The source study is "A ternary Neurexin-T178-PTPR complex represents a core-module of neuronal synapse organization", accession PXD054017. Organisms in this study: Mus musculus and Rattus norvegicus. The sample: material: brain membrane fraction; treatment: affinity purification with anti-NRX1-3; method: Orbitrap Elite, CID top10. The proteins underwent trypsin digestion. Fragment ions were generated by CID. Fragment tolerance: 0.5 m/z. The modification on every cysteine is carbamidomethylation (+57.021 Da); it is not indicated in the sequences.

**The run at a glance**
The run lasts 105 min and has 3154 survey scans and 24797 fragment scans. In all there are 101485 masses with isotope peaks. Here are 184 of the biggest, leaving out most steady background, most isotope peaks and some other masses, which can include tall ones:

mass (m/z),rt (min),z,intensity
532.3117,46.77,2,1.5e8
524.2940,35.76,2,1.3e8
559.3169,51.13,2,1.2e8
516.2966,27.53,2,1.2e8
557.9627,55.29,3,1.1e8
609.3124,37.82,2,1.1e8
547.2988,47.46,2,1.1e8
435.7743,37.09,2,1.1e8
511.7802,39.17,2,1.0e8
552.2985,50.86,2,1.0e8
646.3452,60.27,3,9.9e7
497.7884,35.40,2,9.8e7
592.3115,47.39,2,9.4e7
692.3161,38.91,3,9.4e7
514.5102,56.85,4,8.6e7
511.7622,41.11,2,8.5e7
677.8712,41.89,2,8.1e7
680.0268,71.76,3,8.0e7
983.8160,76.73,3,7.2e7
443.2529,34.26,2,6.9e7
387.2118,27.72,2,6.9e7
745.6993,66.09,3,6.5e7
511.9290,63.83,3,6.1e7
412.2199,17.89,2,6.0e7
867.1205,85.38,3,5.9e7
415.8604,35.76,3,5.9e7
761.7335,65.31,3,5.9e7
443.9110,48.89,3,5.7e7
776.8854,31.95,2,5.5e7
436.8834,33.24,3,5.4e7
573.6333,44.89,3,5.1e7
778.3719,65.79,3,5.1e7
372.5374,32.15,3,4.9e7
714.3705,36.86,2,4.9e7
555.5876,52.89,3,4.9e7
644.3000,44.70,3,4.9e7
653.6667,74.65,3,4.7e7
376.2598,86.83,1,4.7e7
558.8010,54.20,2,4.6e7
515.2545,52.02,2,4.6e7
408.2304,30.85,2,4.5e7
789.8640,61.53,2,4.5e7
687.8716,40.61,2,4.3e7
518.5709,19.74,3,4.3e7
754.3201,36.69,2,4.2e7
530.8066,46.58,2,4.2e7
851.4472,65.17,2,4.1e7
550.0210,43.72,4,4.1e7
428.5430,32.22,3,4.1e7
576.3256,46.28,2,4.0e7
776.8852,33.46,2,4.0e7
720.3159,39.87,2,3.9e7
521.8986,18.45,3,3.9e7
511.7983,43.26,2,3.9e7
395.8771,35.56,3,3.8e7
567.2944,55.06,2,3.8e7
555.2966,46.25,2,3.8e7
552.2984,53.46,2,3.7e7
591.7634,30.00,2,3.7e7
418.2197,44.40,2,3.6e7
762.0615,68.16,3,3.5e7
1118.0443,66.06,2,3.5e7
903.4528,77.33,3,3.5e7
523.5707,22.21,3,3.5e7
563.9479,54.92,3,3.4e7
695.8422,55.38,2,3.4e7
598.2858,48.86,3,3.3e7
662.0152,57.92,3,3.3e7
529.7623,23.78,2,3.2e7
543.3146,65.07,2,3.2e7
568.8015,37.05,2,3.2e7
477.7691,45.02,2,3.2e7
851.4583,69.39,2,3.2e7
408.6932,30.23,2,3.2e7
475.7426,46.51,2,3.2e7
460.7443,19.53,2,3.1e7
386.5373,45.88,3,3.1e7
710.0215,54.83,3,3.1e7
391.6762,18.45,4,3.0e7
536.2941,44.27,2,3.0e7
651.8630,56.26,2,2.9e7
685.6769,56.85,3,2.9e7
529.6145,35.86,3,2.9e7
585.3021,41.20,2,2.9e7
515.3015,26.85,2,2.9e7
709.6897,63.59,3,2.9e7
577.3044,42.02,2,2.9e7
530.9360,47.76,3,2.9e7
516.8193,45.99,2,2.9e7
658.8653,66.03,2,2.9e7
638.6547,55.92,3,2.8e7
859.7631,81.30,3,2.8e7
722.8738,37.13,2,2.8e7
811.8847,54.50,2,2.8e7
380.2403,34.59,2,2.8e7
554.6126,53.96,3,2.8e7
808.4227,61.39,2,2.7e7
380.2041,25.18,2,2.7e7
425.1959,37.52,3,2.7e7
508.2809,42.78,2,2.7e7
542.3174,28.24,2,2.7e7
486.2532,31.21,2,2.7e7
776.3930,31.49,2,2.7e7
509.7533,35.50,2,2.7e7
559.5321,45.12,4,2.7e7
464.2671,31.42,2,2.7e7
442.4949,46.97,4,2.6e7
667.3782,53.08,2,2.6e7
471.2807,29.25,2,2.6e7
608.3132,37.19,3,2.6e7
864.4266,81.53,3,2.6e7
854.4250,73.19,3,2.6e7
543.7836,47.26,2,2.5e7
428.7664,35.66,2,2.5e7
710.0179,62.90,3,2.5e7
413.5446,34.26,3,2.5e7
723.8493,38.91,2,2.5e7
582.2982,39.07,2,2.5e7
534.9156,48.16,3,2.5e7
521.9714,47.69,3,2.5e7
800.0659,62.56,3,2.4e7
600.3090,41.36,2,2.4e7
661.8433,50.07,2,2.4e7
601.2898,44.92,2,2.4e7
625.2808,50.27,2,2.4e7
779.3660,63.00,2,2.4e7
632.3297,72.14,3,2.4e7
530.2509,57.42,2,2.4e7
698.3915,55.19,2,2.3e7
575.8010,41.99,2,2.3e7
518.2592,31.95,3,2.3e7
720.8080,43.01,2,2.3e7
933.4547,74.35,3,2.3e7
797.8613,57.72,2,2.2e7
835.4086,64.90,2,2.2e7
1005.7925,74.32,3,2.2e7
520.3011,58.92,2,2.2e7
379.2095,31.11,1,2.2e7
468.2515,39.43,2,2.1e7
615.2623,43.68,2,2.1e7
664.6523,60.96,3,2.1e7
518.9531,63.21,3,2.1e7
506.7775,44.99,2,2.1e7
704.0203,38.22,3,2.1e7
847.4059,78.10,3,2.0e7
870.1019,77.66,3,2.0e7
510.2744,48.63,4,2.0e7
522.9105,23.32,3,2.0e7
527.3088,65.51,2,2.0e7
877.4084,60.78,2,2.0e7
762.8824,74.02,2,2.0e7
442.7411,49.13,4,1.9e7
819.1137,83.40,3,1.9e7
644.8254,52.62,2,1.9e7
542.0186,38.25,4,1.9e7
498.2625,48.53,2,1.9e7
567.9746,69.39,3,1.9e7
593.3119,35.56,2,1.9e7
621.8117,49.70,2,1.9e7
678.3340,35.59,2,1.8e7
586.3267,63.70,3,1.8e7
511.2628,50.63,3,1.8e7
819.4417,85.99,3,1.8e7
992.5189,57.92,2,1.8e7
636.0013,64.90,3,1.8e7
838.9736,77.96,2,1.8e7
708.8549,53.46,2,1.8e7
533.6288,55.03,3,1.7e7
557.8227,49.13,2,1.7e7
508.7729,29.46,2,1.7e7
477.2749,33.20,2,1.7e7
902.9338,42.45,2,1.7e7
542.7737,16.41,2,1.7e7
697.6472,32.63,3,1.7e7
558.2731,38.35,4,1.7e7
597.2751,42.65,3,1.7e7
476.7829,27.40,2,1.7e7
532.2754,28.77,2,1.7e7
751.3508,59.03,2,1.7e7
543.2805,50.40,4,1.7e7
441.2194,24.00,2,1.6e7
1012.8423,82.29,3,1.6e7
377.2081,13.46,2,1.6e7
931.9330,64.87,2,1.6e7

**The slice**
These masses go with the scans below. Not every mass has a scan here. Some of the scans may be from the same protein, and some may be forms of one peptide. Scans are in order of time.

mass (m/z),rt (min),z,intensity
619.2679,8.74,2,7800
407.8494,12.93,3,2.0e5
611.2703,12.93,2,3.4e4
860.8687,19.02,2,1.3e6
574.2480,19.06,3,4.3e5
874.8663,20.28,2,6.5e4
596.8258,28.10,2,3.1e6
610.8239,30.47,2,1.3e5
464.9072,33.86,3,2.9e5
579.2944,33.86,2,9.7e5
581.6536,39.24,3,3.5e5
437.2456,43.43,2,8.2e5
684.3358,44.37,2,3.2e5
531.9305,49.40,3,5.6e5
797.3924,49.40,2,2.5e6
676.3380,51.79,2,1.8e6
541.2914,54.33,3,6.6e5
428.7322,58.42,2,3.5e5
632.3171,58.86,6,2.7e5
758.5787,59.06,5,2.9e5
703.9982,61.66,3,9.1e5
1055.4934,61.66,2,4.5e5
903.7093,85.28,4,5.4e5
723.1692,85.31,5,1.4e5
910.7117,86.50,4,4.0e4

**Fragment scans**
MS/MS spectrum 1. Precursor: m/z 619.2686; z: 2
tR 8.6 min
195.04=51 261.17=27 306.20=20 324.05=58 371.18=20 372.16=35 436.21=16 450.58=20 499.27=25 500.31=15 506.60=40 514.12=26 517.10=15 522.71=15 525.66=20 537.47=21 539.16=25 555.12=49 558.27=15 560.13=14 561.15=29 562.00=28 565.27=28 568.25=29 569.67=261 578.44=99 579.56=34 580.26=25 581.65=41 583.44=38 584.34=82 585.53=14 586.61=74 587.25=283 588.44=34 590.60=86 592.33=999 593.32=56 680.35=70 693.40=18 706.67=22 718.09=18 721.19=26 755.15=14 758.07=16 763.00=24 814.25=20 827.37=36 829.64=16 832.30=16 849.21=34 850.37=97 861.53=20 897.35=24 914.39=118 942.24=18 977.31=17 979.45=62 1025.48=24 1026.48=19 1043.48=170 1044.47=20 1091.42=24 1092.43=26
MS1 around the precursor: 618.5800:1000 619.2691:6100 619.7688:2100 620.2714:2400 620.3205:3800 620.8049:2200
Assigned peaks: y2 (261.17), y5 (680.35), y6 (827.37), y7 (914.39), y8 (1043.48), y9^2 (590.60), b2 (195.04), b3 (324.05), b6 (721.19), b7 (849.21), b9 (1091.42), y3-17 (372.16), y4-18 (499.27), y7-17 (897.35), y8-18 (1025.48), y8 M+1 (1044.47)
Match: GHESM[Oxidation]YQQNK
Match confidence: 0.99

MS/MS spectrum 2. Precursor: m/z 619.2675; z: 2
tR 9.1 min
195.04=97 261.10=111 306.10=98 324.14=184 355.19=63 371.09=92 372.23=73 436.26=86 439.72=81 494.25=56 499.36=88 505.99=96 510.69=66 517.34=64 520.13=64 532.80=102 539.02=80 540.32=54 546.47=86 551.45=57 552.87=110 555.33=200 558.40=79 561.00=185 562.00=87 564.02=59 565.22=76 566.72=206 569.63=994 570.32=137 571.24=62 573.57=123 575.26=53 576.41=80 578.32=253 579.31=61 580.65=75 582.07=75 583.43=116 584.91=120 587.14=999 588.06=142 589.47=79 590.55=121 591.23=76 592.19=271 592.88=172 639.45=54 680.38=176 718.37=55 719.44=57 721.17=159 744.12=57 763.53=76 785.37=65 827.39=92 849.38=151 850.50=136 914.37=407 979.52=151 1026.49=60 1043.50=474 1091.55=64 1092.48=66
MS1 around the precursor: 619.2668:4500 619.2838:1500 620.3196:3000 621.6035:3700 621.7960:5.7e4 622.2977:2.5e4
The same precursor as scan 1. Recurring here: that scan's b6, b7, b9, y2, y5, y6, y7 and y8.
Assigned peaks: y2 (261.10), y4 (517.34), y5 (680.38), y6 (827.39), y7 (914.37), y8 (1043.50), b2 (195.04), b3 (324.14), b6 (721.17), b7 (849.38), b9 (1091.55), b9^2 (546.47), y4-18 (499.36), y8-17 (1026.49), b3-18 (306.10), b5-18 (540.32)
Match: GHESM[Oxidation]YQQNK
Match confidence: 0.99

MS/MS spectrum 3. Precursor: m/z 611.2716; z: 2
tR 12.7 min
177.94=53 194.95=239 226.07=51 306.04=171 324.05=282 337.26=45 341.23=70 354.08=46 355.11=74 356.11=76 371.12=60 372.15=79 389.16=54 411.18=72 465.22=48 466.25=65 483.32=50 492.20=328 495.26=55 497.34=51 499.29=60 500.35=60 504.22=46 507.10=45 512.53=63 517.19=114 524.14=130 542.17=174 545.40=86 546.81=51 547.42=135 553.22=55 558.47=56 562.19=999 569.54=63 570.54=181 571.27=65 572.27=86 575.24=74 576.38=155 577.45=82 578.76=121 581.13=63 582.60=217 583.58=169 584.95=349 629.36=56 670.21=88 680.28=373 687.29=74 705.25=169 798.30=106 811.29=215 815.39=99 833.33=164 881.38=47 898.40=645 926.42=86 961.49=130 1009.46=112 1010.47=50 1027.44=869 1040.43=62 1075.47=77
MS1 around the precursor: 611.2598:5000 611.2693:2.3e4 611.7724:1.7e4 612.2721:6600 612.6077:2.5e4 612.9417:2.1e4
Relative to scan 2, the neutral mass is about 15.99 Da lighter. The peaks in common include that scan's b2, b3, y4 and y5. Moved by the same mass: that scan's b6 to 705.25, b7 to 833.33, b9 to 1075.47, y6 to 811.29, y7 to 898.40.
Assigned peaks: y3 (389.16), y4 (517.19), y5 (680.28), y6 (811.29), y7 (898.40), y8 (1027.44), b2 (194.95), b3 (324.05), b4 (411.18), b5 (542.17), b6 (705.25), b7 (833.33), b8 (961.49), b9 (1075.47), y3-18 (371.12), y3-17 (372.15), y4-18 (499.29), y7-17 (881.38), y8-18 (1009.46), b3-18 (306.04), b5-18 (524.14), b6-18 (687.29)
Match: GHESMYQQNK
Match confidence: 0.99

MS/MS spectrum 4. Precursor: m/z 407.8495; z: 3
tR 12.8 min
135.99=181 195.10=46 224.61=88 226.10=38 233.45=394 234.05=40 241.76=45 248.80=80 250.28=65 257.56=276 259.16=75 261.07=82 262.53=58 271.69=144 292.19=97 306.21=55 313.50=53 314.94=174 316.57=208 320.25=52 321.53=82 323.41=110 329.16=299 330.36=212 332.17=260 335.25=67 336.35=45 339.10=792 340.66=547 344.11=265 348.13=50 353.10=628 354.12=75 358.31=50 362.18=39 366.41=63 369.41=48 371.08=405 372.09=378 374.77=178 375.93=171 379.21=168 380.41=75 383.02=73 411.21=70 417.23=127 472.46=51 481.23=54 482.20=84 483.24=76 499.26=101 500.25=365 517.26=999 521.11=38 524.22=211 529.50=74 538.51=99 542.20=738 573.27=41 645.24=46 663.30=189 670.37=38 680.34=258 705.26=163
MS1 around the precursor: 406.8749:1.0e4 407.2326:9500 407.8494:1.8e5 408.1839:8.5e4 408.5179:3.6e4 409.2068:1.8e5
The same neutral mass as scan 3, at another charge and at about the same time. Recurring here: scan 3's b2, b4, b5, b6, y4 and y5.
Assigned peaks: y2 (261.07), y4 (517.26), y5 (680.34), y5^2 (340.66), b2 (195.10), b4 (411.21), b5 (542.20), b5^2 (271.69), b6 (705.26), b6^2 (353.10), b7^2 (417.23), b8^2 (481.23), b9^2 (538.51), y3-18 (371.08), y4-18 (499.26), b3-18 (306.21), b5-18 (524.22), b6-18^2 (344.11), Imm-Y (135.99)
Match: GHESMYQQNK
Match confidence: 0.99

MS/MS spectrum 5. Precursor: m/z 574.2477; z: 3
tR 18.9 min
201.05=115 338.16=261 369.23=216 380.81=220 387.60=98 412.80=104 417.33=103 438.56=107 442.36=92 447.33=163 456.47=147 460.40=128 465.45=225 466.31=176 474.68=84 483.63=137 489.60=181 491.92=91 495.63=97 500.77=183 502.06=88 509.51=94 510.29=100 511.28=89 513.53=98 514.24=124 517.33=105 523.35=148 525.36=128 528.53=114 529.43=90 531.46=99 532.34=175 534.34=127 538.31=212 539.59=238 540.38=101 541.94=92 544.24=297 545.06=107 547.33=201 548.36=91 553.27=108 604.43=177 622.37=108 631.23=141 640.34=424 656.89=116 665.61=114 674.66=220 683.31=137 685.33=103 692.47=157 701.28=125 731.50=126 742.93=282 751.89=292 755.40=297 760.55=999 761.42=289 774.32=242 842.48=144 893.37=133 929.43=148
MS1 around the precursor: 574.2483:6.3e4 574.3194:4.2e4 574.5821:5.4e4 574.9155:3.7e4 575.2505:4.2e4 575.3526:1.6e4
Assigned peaks: y2 (338.16), y3 (466.31), y4 (553.27), y5 (640.34), y6 (755.40), y7 (842.48), y8 (929.43), y8^2 (465.45), y9^2 (500.77), y10^2 (544.24), y12^2 (631.23), y15^2 (760.55), b2 (201.05), b6 (547.33), b15^2 (692.47), y5-18 or y12-18^2 (622.37), b6 M+1 (548.36)
Match: AETASSSSASSDSSQYR
Match confidence: 0.99

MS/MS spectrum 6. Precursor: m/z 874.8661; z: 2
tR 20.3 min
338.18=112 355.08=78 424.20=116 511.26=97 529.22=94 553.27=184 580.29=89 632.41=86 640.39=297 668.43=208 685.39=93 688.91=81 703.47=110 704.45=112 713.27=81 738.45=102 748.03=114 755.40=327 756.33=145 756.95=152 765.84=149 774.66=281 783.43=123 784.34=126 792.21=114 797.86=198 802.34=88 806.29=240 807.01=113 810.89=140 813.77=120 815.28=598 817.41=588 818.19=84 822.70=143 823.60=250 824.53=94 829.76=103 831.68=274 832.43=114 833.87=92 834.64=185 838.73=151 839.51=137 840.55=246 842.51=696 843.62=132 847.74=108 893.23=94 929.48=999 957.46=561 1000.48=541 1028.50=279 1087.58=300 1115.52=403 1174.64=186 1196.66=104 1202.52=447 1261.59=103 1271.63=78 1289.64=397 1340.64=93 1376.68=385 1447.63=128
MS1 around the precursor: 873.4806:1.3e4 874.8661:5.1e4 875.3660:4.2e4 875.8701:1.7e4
Relative to scan 5, this peptide measures about 28.00 Da heavier. Shared peaks include scan 5's y2, y4, y5, y6 and y7. Shifted by that mass: scan 5's y8 to 957.46.
Assigned peaks: y2 (338.18), y4 (553.27), y5 (640.39), y6 (755.40), y7 (842.51), y8 (957.46), y9 (1028.50), y10 (1115.52), y11 (1202.52), y12 (1289.64), y13 (1376.68), y13^2 (688.91), y14 (1447.63), b13 (1196.66), y12-18 (1271.63), b4-18 (355.08), b6-18 (529.22), y6 M+1 (756.33), y7 M+1 (843.62)
Match: AETASSSSAS[Formyl]SDSSQYR
Match confidence: 0.55
Not ruled out: AETASSSS[Formyl]ASSDSSQYR [0.20]; AETASSS[Formyl]SASSDSSQYR [0.10]
Same sequence; the site is what is uncertain.

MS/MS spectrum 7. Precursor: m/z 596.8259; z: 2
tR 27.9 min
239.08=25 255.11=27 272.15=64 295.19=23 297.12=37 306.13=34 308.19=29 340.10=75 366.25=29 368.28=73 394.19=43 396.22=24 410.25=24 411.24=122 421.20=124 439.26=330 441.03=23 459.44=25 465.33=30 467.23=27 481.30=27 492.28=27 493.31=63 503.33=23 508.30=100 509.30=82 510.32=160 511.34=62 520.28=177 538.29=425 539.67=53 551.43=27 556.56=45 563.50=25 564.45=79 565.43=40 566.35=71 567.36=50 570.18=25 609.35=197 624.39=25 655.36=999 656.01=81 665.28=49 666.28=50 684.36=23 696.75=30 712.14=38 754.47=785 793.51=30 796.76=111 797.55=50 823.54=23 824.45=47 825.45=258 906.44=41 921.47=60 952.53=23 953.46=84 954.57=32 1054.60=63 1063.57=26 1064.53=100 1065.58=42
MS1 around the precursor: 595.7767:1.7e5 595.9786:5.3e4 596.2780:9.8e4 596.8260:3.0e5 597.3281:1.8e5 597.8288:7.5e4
Assigned peaks: y2 (272.15), y6 (655.36), y7 (754.47), y8 (825.45), b5 (368.28), b6 (439.26), b7 (538.29), b8 (609.35), b10 (793.51), b11 (921.47), y2-17 (255.11), y5-18 (566.35), y9-18 (906.44), b6-18 (421.20), b7-18 (520.28), a6 (411.24), a7 (510.32)
Match: GGGPVAVAPSQPR
Match confidence: 0.99

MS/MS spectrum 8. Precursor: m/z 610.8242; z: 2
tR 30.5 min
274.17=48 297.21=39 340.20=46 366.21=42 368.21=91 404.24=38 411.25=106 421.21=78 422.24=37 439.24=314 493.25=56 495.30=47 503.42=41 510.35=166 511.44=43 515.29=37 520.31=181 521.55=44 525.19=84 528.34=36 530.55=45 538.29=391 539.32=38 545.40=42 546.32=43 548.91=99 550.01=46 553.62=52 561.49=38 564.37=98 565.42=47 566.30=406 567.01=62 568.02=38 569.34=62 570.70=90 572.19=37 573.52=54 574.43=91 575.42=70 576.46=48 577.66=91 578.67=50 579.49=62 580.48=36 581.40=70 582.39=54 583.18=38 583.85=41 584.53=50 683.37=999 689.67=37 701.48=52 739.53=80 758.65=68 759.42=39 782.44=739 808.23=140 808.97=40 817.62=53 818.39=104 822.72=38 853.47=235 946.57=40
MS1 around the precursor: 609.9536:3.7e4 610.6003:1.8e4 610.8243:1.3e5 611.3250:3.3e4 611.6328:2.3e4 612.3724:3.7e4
Relative to scan 7, this peptide measures about 28.00 Da heavier. The peaks in common include scan 7's b5, b6 and b7. Moved by the same mass: scan 7's y6 to 683.37, y7 to 782.44, y8 to 853.47.
Assigned peaks: y4 (515.29), y6 (683.37), y7 (782.44), y8 (853.47), y10^2 (525.19), b5 (368.21), b6 (439.24), b7 (538.29), b6-18 (421.21), b7-18 (520.31), a5 (340.20), a6 (411.25), a7 (510.35), a8 (581.40), b7 M+1 (539.32)
Match: GGGPVAVAPS[Formyl]QPR
Match confidence: 0.80

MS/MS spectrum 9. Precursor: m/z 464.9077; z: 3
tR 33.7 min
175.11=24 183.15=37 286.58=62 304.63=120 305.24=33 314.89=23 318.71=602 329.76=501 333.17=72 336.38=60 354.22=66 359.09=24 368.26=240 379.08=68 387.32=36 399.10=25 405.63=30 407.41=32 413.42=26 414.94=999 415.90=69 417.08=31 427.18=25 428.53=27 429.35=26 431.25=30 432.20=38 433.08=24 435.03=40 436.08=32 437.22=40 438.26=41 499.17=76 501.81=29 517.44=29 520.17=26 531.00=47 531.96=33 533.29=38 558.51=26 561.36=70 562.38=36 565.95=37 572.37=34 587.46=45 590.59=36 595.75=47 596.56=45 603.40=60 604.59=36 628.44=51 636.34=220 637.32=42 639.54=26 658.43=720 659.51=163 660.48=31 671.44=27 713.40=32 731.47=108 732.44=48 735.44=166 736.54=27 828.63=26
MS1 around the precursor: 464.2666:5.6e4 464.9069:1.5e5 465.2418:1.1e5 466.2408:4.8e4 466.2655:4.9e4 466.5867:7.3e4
Assigned peaks: y1 (175.11), y3 (333.17), y5 (561.36), y6 (658.43), y6^2 (329.76), b5 (636.34), b5^2 (318.71), b6 (735.44), y4-17 (431.25), b6^2 or b3-18 (368.26), b5 M+1 (637.32), y6 M+1 (659.51), b6 M+1 (736.54)
Match: HM[Oxidation]TIHVPLDASR
Match confidence: 0.99

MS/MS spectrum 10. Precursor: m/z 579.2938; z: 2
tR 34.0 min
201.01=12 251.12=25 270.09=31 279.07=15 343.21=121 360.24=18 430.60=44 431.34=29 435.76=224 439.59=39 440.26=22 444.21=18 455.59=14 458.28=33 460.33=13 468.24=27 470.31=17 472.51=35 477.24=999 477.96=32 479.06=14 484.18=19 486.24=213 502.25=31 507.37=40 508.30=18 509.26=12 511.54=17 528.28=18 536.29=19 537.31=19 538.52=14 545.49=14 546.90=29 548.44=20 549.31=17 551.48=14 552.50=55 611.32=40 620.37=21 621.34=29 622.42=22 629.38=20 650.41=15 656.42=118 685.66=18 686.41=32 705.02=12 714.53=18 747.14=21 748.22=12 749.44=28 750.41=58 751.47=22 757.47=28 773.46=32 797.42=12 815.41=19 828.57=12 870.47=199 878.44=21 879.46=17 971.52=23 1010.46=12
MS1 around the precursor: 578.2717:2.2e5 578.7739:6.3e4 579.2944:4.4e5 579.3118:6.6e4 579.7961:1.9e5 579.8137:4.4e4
Assigned peaks: y3 (343.21), y4 (458.28), y6 (686.41), y7 (773.46), y8 (870.47), y8^2 (435.76), y9 (971.52), y9^2 (486.24), y4-18 (440.26), y9-18^2 (477.24), b3-18 (270.09)
Match: VSTPSLDDPAR
Match confidence: 0.99

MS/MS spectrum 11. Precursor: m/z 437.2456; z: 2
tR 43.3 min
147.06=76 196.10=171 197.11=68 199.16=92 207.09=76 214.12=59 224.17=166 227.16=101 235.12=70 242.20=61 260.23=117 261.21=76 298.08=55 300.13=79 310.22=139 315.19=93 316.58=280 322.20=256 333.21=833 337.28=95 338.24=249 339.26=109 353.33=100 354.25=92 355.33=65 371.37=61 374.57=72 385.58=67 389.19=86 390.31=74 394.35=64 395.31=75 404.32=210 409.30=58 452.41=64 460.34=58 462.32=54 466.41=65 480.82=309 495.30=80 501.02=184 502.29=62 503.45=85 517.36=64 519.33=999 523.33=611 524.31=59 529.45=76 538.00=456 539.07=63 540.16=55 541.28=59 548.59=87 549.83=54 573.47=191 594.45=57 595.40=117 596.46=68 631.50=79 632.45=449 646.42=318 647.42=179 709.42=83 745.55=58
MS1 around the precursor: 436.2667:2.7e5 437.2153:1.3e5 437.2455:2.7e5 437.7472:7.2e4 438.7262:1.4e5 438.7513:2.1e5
Assigned peaks: y1 (147.06), y2 (333.21), y3 (462.32), y4 (519.33), y4^2 (260.23), y5 (632.45), y6 (745.55), b2 (242.20), b5 (541.28), y2-18 (315.19), y4-17 (502.29), b2-18 (224.17), b3-18 (337.28), b3-17 (338.24), b4-18 (394.35), b4-17 (395.31), b5-18 (523.33), b6-18 (709.42), a2 (214.12)
Match: QLIGEWK
Match confidence: 0.99

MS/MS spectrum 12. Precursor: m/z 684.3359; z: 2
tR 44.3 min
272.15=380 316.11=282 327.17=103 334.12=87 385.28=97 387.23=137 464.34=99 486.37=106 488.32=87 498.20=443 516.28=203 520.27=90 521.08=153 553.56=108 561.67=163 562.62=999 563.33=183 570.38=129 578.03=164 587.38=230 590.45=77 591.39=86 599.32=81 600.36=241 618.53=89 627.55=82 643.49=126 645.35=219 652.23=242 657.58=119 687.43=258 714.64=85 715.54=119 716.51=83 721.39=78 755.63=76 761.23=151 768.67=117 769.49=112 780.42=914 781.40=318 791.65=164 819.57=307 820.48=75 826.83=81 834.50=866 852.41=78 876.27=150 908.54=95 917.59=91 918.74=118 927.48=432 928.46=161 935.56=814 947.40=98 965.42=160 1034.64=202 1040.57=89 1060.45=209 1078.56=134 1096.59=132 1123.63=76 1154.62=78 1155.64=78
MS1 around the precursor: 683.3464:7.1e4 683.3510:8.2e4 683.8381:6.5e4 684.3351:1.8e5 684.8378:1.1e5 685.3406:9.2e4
Assigned peaks: y2 (272.15), y3 (385.28), y4 (486.37), y5 (600.36), y6 (687.43), y7 (834.50), y8 (935.56), y9 (1034.64), y10^2 (591.39), b3 (334.12), b10 (1096.59), b3-18 (316.11), b5-18 (516.28), b9-18 (965.42), b10-18 (1078.56)
Match: EGM[Oxidation]VTFSNTLPR
Match confidence: 0.99

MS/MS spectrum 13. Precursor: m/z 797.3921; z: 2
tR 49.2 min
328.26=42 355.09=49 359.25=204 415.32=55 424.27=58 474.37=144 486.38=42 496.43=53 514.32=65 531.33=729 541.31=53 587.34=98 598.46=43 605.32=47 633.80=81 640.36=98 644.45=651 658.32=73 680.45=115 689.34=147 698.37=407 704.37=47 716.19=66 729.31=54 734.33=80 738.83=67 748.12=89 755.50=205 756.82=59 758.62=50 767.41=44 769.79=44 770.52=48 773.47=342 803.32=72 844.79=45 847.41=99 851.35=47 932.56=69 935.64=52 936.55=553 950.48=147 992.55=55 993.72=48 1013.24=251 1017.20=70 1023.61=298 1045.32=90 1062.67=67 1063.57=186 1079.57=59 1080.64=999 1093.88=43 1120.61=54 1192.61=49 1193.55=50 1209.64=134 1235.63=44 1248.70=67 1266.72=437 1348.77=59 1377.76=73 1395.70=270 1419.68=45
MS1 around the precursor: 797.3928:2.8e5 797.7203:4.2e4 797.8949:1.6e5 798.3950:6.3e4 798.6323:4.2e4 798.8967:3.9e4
Assigned peaks: y3 (359.25), y4 (474.37), y5 (531.33), y6 (644.45), y7 (773.47), y8 (936.55), y9 (1023.61), y10 (1080.64), y11 (1209.64), y11^2 (605.32), y12 (1266.72), y12^2 (633.80), y13 (1395.70), y13^2 (698.37), y14^2 (748.12), b3 (328.26), b7 (658.32), b9 (950.48), b10 (1063.57), b11 (1120.61), b12 (1235.63), b13 (1348.77), b14 (1419.68), y7-18 (755.50), y10-18 (1062.67), y11-17 (1192.61), y12-18 (1248.70), y13-18 (1377.76), y13-18^2 (689.34), b5-18 (496.43), b7-18 (640.36), b9-18 (932.56), a5 (486.38)
Match: VVEGEGSYELGDLAR
Match confidence: 0.99

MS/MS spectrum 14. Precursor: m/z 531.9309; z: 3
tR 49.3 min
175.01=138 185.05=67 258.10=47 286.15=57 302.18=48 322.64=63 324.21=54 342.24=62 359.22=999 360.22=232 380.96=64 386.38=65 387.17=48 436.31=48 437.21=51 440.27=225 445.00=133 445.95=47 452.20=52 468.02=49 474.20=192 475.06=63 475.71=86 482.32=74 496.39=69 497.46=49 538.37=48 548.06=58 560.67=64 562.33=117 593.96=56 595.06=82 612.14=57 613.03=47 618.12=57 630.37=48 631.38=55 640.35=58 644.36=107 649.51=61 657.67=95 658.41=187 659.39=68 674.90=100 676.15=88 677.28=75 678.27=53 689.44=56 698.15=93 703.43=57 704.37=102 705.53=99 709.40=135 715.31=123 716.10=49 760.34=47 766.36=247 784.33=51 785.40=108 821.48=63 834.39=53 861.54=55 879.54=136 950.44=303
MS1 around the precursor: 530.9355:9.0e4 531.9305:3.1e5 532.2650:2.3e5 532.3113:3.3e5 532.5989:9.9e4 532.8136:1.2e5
Same neutral mass as scan 13, in a different charge state and at about the same time. Shared peaks include that scan's b7, b9, y3, y4, y6 and y13^2.
Assigned peaks: y1 (175.01), y3 (359.22), y4 (474.20), y6 (644.36), y6^2 (322.64), y13^2 (698.15), b7 (658.41), b8 (821.48), b9 (950.44), b9^2 (475.71), b13^2 (674.90), y3-17 (342.24), y3 M+1 (360.22), y4 M+1 (475.06), b7 M+1 (659.39)
Match: VVEGEGSYELGDLAR
Match confidence: 0.99

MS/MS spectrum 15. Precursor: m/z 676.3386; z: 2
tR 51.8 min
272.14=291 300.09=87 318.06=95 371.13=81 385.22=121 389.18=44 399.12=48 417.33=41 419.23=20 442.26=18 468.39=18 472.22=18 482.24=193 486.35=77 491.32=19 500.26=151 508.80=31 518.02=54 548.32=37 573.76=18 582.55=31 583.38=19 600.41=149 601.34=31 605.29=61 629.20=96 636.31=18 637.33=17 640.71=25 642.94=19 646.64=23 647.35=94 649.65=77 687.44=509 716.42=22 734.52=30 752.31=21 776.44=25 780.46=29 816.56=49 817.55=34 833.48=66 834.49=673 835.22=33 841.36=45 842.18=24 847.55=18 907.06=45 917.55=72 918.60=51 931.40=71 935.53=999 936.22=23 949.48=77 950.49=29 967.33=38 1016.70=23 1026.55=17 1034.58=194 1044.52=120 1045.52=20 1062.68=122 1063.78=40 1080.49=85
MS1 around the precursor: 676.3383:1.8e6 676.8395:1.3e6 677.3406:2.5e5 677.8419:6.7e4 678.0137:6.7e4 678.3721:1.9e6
Compared with scan 12, the neutral mass is about 15.99 Da lighter. The peaks in common include scan 12's y2, y3, y4, y5, y6, y7, y8 and y9. Shifted by that mass: scan 12's b3 to 318.06, b10 to 1080.49.
Assigned peaks: y2 (272.14), y3 (385.22), y4 (486.35), y5 (600.41), y6 (687.44), y7 (834.49), y8 (935.53), y9 (1034.58), b3 (318.06), b4 (417.33), b7 (752.31), b9 (967.33), b10 (1080.49), y8-18 (917.55), b3-18 (300.09), b4-18 (399.12), b5-18 (500.26), b6-18 (647.35), b9-18 (949.48), a4 (389.18), y5 M+1 (601.34), y8-18 M+1 (918.60)
Match: EGMVTFSNTLPR
Match confidence: 0.99

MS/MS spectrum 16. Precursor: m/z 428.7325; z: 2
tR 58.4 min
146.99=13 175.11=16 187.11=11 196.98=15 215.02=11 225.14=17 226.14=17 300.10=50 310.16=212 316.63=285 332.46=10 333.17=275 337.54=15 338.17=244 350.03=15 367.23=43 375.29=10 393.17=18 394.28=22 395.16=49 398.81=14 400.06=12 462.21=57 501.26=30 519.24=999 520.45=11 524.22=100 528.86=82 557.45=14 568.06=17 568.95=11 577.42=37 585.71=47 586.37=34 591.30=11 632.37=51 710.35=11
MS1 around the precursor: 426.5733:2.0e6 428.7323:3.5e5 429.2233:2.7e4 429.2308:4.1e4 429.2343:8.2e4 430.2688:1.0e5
Against scan 11, the neutral mass is about 17.03 Da lighter. Shared peaks include that scan's y2, y3, y4 and y5. Shifted by that mass: that scan's b5 to 524.22.
Assigned peaks: y2 (333.17), y3 (462.21), y4 (519.24), y5 (632.37), y5^2 (316.63), b3 (338.17), b4 (395.16), b5 (524.22), y4-18 (501.26), a3 (310.16), a4 (367.23)
Match: [Gln->pyro-Glu]-QLIGEWK
Match confidence: 0.99

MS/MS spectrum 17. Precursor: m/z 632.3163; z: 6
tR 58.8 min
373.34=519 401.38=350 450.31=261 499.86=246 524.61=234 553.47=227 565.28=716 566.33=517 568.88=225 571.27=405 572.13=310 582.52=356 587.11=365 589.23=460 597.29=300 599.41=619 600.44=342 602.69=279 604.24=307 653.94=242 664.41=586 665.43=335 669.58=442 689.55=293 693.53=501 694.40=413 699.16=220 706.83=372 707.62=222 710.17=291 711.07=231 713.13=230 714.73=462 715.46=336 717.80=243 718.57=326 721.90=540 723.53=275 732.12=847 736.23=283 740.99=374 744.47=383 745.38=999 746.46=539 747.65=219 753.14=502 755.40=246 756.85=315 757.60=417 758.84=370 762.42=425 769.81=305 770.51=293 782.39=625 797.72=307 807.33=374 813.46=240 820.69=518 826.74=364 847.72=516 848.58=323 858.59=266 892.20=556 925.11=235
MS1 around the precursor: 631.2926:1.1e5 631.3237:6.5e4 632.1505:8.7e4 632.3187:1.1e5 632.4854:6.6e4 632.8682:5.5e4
Assigned peaks: y25^3 (925.11), b20^3 (699.16), b7^2 or y5^2 (373.34), y5 or b7 (745.38)
Match: SPSDRDSASIVTIDAHAPHHPVVHLSAGSTPWEWK via the M+1 peak
Match confidence: 0.70

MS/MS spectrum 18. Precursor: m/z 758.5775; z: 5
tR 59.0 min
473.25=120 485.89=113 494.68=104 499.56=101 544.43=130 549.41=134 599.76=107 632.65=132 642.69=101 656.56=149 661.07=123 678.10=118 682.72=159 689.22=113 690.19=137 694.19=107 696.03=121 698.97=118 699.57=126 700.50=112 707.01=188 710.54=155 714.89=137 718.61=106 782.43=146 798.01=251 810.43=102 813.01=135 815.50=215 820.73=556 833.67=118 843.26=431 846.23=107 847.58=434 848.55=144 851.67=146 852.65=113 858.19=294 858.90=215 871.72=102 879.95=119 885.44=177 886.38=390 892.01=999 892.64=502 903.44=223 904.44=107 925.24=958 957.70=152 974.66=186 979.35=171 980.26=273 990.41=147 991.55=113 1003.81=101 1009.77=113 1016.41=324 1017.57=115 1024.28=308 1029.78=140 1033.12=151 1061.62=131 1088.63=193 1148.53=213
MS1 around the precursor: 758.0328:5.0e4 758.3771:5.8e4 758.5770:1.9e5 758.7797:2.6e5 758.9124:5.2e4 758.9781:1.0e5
Assigned peaks: y6 (846.23), y8 (990.41), y9 (1061.62), y10 (1148.53), y15^2 (847.58), y18^2 (1033.12), y22^3 (820.73), y24^3 (892.01), y25^3 (925.24), b9 (903.44), b10 (1016.41), b24^3 (843.26), b9 M+1 (904.44), y8 M+1 (991.55), b10 M+1 (1017.57)
Match: SPSDRDSASIVTIDAHAPHHPVVHLSAGSTPWEWK via the M+1 peak
Match confidence: 0.99

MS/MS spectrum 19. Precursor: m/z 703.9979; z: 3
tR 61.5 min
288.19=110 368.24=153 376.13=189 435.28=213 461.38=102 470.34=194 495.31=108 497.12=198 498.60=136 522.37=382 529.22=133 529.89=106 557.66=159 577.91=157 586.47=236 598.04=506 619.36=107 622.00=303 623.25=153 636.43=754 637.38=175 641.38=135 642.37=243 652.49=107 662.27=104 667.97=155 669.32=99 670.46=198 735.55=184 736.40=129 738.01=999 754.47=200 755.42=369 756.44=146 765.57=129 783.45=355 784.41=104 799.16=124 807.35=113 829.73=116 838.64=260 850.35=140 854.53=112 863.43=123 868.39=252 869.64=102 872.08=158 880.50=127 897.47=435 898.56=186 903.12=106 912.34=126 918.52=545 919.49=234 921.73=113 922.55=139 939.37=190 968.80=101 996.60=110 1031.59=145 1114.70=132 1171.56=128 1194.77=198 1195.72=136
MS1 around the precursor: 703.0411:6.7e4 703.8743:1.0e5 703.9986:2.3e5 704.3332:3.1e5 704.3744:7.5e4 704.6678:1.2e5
Assigned peaks: y2 (288.19), y3 (435.28), y4 (522.37), y5 (636.43), y6 (783.45), y7 (897.47), y9 (1114.70), y10 (1171.56), y10^2 (586.47), y11^2 (622.00), y13^2 (735.55), y15^2 (807.35), y16^2 (872.08), y17^2 (921.73), b5 (368.24), b6 (497.12), b8 (641.38), b9 (754.47), b10 (868.39), b11 (939.37), b11^2 (470.34), b12 (996.60), b16^2 (738.01), b18^2 (838.64), y5-17 (619.36), b11-18^2 (461.38), b19-18^2 (903.12), y5 M+1 (637.38), y6 M+1 (784.41), y7 M+1 (898.56)
Match: GPGGVEGSINAGGCNFNSFLR
Match confidence: 0.99

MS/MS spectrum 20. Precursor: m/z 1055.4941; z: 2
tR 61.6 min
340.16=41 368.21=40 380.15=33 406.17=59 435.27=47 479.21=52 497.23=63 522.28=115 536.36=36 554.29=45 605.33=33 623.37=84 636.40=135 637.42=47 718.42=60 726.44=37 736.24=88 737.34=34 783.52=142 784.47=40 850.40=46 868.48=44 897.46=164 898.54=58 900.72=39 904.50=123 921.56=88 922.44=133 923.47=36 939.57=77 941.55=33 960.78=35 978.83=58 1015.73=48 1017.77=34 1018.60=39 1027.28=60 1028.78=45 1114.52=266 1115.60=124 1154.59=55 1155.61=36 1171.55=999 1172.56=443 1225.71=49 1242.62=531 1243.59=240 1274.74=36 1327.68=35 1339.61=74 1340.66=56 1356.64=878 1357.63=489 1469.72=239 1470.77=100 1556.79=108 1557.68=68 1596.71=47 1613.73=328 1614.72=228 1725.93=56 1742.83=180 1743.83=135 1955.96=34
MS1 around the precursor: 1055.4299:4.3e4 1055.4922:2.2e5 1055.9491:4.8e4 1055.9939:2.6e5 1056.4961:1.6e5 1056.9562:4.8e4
Same neutral mass as scan 19, in a different charge state and at about the same time. Recurring here: scan 19's b11, y3, y4, y5, y6, y7, y9 and y10.
Assigned peaks: y3 (435.27), y4 (522.28), y5 (636.40), y6 (783.52), y7 (897.46), y9 (1114.52), y10 (1171.55), y11 (1242.62), y12 (1356.64), y13 (1469.72), y14 (1556.79), y15 (1613.73), y16 (1742.83), y19 (1955.96), b5 (368.21), b6 (497.23), b7 (554.29), b10 (868.48), b11 (939.57), b15 (1327.68), y10-17 (1154.59), y11-17 (1225.71), y12-17 (1339.61), y15-17 (1596.71), y16-17 (1725.93), b6-18 (479.21), b7-18 (536.36), b8-18 (623.37), b10-18 (850.40), b11-17 (922.44), a5 (340.16), a9 (726.44), y17^2 or b11-18 (921.56), y5 M+1 (637.42), y6 M+1 (784.47), y7 M+1 (898.54), b11-17 M+1 (923.47), y9 M+1 (1115.60), y10-17 M+1 (1155.61), y10 M+1 (1172.56), y11 M+1 (1243.59), y12-17 M+1 (1340.66), y12 M+1 (1357.63), y13 M+1 (1470.77), y14 M+1 (1557.68), y15 M+1 (1614.72), y16 M+1 (1743.83)
Match: GPGGVEGSINAGGCNFNSFLR
Match confidence: 0.99

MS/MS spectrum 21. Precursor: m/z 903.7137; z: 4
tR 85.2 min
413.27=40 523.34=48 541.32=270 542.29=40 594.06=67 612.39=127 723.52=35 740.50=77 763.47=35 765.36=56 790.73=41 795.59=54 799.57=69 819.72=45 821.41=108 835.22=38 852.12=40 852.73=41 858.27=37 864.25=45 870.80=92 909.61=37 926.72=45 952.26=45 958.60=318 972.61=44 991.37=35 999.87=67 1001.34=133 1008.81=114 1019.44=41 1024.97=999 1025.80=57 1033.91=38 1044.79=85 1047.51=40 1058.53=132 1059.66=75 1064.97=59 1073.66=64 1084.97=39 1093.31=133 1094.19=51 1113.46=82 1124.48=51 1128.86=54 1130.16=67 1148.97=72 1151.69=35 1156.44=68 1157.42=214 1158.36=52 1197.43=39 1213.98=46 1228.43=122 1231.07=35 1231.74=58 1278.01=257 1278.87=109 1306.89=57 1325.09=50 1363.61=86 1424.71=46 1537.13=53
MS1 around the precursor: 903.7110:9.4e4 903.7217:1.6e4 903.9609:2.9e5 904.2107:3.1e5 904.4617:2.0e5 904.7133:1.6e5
Assigned peaks: y5 (541.32), y6 (612.39), y7 (740.50), y9 (1001.34), y10 (1058.53), y14^2 (763.47), y18^2 (972.61), y21^2 (1093.31), y22^2 (1128.86), b10 (1073.66), b17^2 (835.22), b18^2 (870.80), b20^2 (1008.81), b25^2 (1278.01), b28^3 (958.60), b30^3 (1024.97), y5-18 (523.34), y23^2 or y11 (1157.42), b24^2 or y12 (1228.43), y5 M+1 (542.29), y10 M+1 (1059.66)
Match: SHPVDVYAGFLIGAGIAAYLACHAVGNFQAPPAEK
Match confidence: 0.99

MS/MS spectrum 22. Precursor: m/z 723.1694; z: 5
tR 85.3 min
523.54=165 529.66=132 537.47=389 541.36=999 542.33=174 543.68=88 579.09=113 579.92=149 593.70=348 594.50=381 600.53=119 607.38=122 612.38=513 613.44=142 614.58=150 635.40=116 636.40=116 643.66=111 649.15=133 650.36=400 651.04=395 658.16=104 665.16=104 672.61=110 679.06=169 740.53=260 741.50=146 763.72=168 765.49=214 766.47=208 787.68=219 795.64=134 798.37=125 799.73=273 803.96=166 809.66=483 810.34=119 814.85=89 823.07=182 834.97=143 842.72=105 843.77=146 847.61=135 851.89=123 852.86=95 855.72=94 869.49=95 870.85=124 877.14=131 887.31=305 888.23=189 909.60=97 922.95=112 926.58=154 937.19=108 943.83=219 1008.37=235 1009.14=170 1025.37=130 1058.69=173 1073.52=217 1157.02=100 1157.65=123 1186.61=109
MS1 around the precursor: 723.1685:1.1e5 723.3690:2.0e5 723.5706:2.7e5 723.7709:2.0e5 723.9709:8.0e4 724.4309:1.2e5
Same neutral mass as scan 21, at another charge and at about the same time. Shared peaks include that scan's b10, b17^2, b18^2, y5, y6, y7 and y10.
Assigned peaks: y5 (541.36), y6 (612.38), y7 (740.53), y8 (887.31), y10 (1058.69), y11 (1157.65), y17^2 (937.19), y24^3 (809.66), b6 (635.40), b7 (798.37), b8 (869.49), b9 (926.58), b10 (1073.52), b10^2 (537.47), b11 (1186.61), b11^2 (593.70), b12^2 (650.36), b13^2 (679.06), b16^2 (799.73), b17^2 (834.97), b18^2 (870.85), y19^2 or b20^2 (1008.37), y5 M+1 (542.33), y6 M+1 (613.44), y7 M+1 (741.50), y8 M+1 (888.23)
Match: SHPVDVYAGFLIGAGIAAYLACHAVGNFQAPPAEK
Match confidence: 0.99

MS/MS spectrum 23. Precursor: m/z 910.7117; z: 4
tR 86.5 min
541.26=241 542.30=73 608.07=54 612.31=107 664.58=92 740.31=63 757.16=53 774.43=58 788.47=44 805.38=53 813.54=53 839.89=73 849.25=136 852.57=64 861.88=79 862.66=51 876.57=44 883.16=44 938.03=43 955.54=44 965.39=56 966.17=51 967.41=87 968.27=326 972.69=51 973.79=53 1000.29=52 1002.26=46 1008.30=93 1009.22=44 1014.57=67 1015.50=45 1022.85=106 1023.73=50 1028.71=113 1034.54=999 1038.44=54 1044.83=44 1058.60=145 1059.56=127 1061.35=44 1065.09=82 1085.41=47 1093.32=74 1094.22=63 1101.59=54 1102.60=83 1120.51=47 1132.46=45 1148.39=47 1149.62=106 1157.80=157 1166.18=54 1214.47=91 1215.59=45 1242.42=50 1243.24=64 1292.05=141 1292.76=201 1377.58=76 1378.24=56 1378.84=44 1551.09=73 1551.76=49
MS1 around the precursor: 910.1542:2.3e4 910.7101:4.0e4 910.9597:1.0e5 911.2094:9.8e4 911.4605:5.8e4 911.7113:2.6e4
Assigned peaks: y5 (541.26), y6 (612.31), y7 (740.31), y10 (1058.60), y18^2 (972.69), y19^2 (1008.30), b10 (1101.59), b11 (1214.47), b12^2 (664.58), b16^2 (813.54), b17^2 (849.25), b20^2 (1022.85), b25^2 (1292.05), b28^3 (967.41), y5 M+1 (542.30), b11 M+1 (1215.59)
Match: S[Formyl]HPVDVYAGFLIGAGIAAYLACHAVGNFQAPPAEK
Match confidence: 0.20
Not ruled out: [Formyl]-SHPVDVYAGFLIGAGIAAYLACHAVGNFQAPPAEK [0.10]
Same sequence; the site is what is uncertain.

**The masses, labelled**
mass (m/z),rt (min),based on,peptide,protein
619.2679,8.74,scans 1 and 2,GHESM[Oxidation]YQQNK,Plppr3
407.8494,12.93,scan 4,GHESMYQQNK,Plppr3
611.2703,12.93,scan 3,GHESMYQQNK,Plppr3
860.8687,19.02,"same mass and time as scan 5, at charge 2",AETASSSSASSDSSQYR,Plppr3
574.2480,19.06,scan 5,AETASSSSASSDSSQYR,Plppr3
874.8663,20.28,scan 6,AETASSSSAS[Formyl]SDSSQYR (site uncertain),Plppr3
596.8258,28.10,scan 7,GGGPVAVAPSQPR,Plppr3
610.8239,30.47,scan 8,GGGPVAVAPS[Formyl]QPR (uncertain),"Plppr3, if the peptide is right"
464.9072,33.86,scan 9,HM[Oxidation]TIHVPLDASR,Plppr3
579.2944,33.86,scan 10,VSTPSLDDPAR,Plppr3
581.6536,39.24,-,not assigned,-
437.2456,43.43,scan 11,QLIGEWK,Plppr3
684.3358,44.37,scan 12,EGM[Oxidation]VTFSNTLPR,Plppr3
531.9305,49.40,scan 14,VVEGEGSYELGDLAR,Plppr3
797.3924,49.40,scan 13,VVEGEGSYELGDLAR,Plppr3
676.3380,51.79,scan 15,EGMVTFSNTLPR,Plppr3
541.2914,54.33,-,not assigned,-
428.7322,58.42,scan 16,[Gln->pyro-Glu]-QLIGEWK,Plppr3
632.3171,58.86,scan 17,SPSDRDSASIVTIDAHAPHHPVVHLSAGSTPWEWK via the M+1 peak (uncertain),"Plppr3, if the peptide is right"
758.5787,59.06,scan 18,SPSDRDSASIVTIDAHAPHHPVVHLSAGSTPWEWK via the M+1 peak,Plppr3
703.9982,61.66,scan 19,GPGGVEGSINAGGCNFNSFLR,Plppr3
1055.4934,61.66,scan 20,GPGGVEGSINAGGCNFNSFLR,Plppr3
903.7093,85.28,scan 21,SHPVDVYAGFLIGAGIAAYLACHAVGNFQAPPAEK,Plppr3
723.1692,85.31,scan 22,SHPVDVYAGFLIGAGIAAYLACHAVGNFQAPPAEK,Plppr3
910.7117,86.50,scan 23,S[Formyl]HPVDVYAGFLIGAGIAAYLACHAVGNFQAPPAEK (only a guess),"Plppr3, if the peptide is right"

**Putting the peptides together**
- Scans 1, 2, 3, 4, 5, 6, 7, 9, 10, 11, 12, 13, 14, 15, 16, 18, 19, 20, 21 and 22: 11 peptides of Phospholipid phosphatase-related protein type 3 (Plppr3, Q7TPB0). These scans cover residues 106-126, 256-290, 308-317, 366-388, 390-401, 404-410, 524-536, 558-609 and 612-626 of its 716 residues. Scans 8, 17 and 23 may belong here too.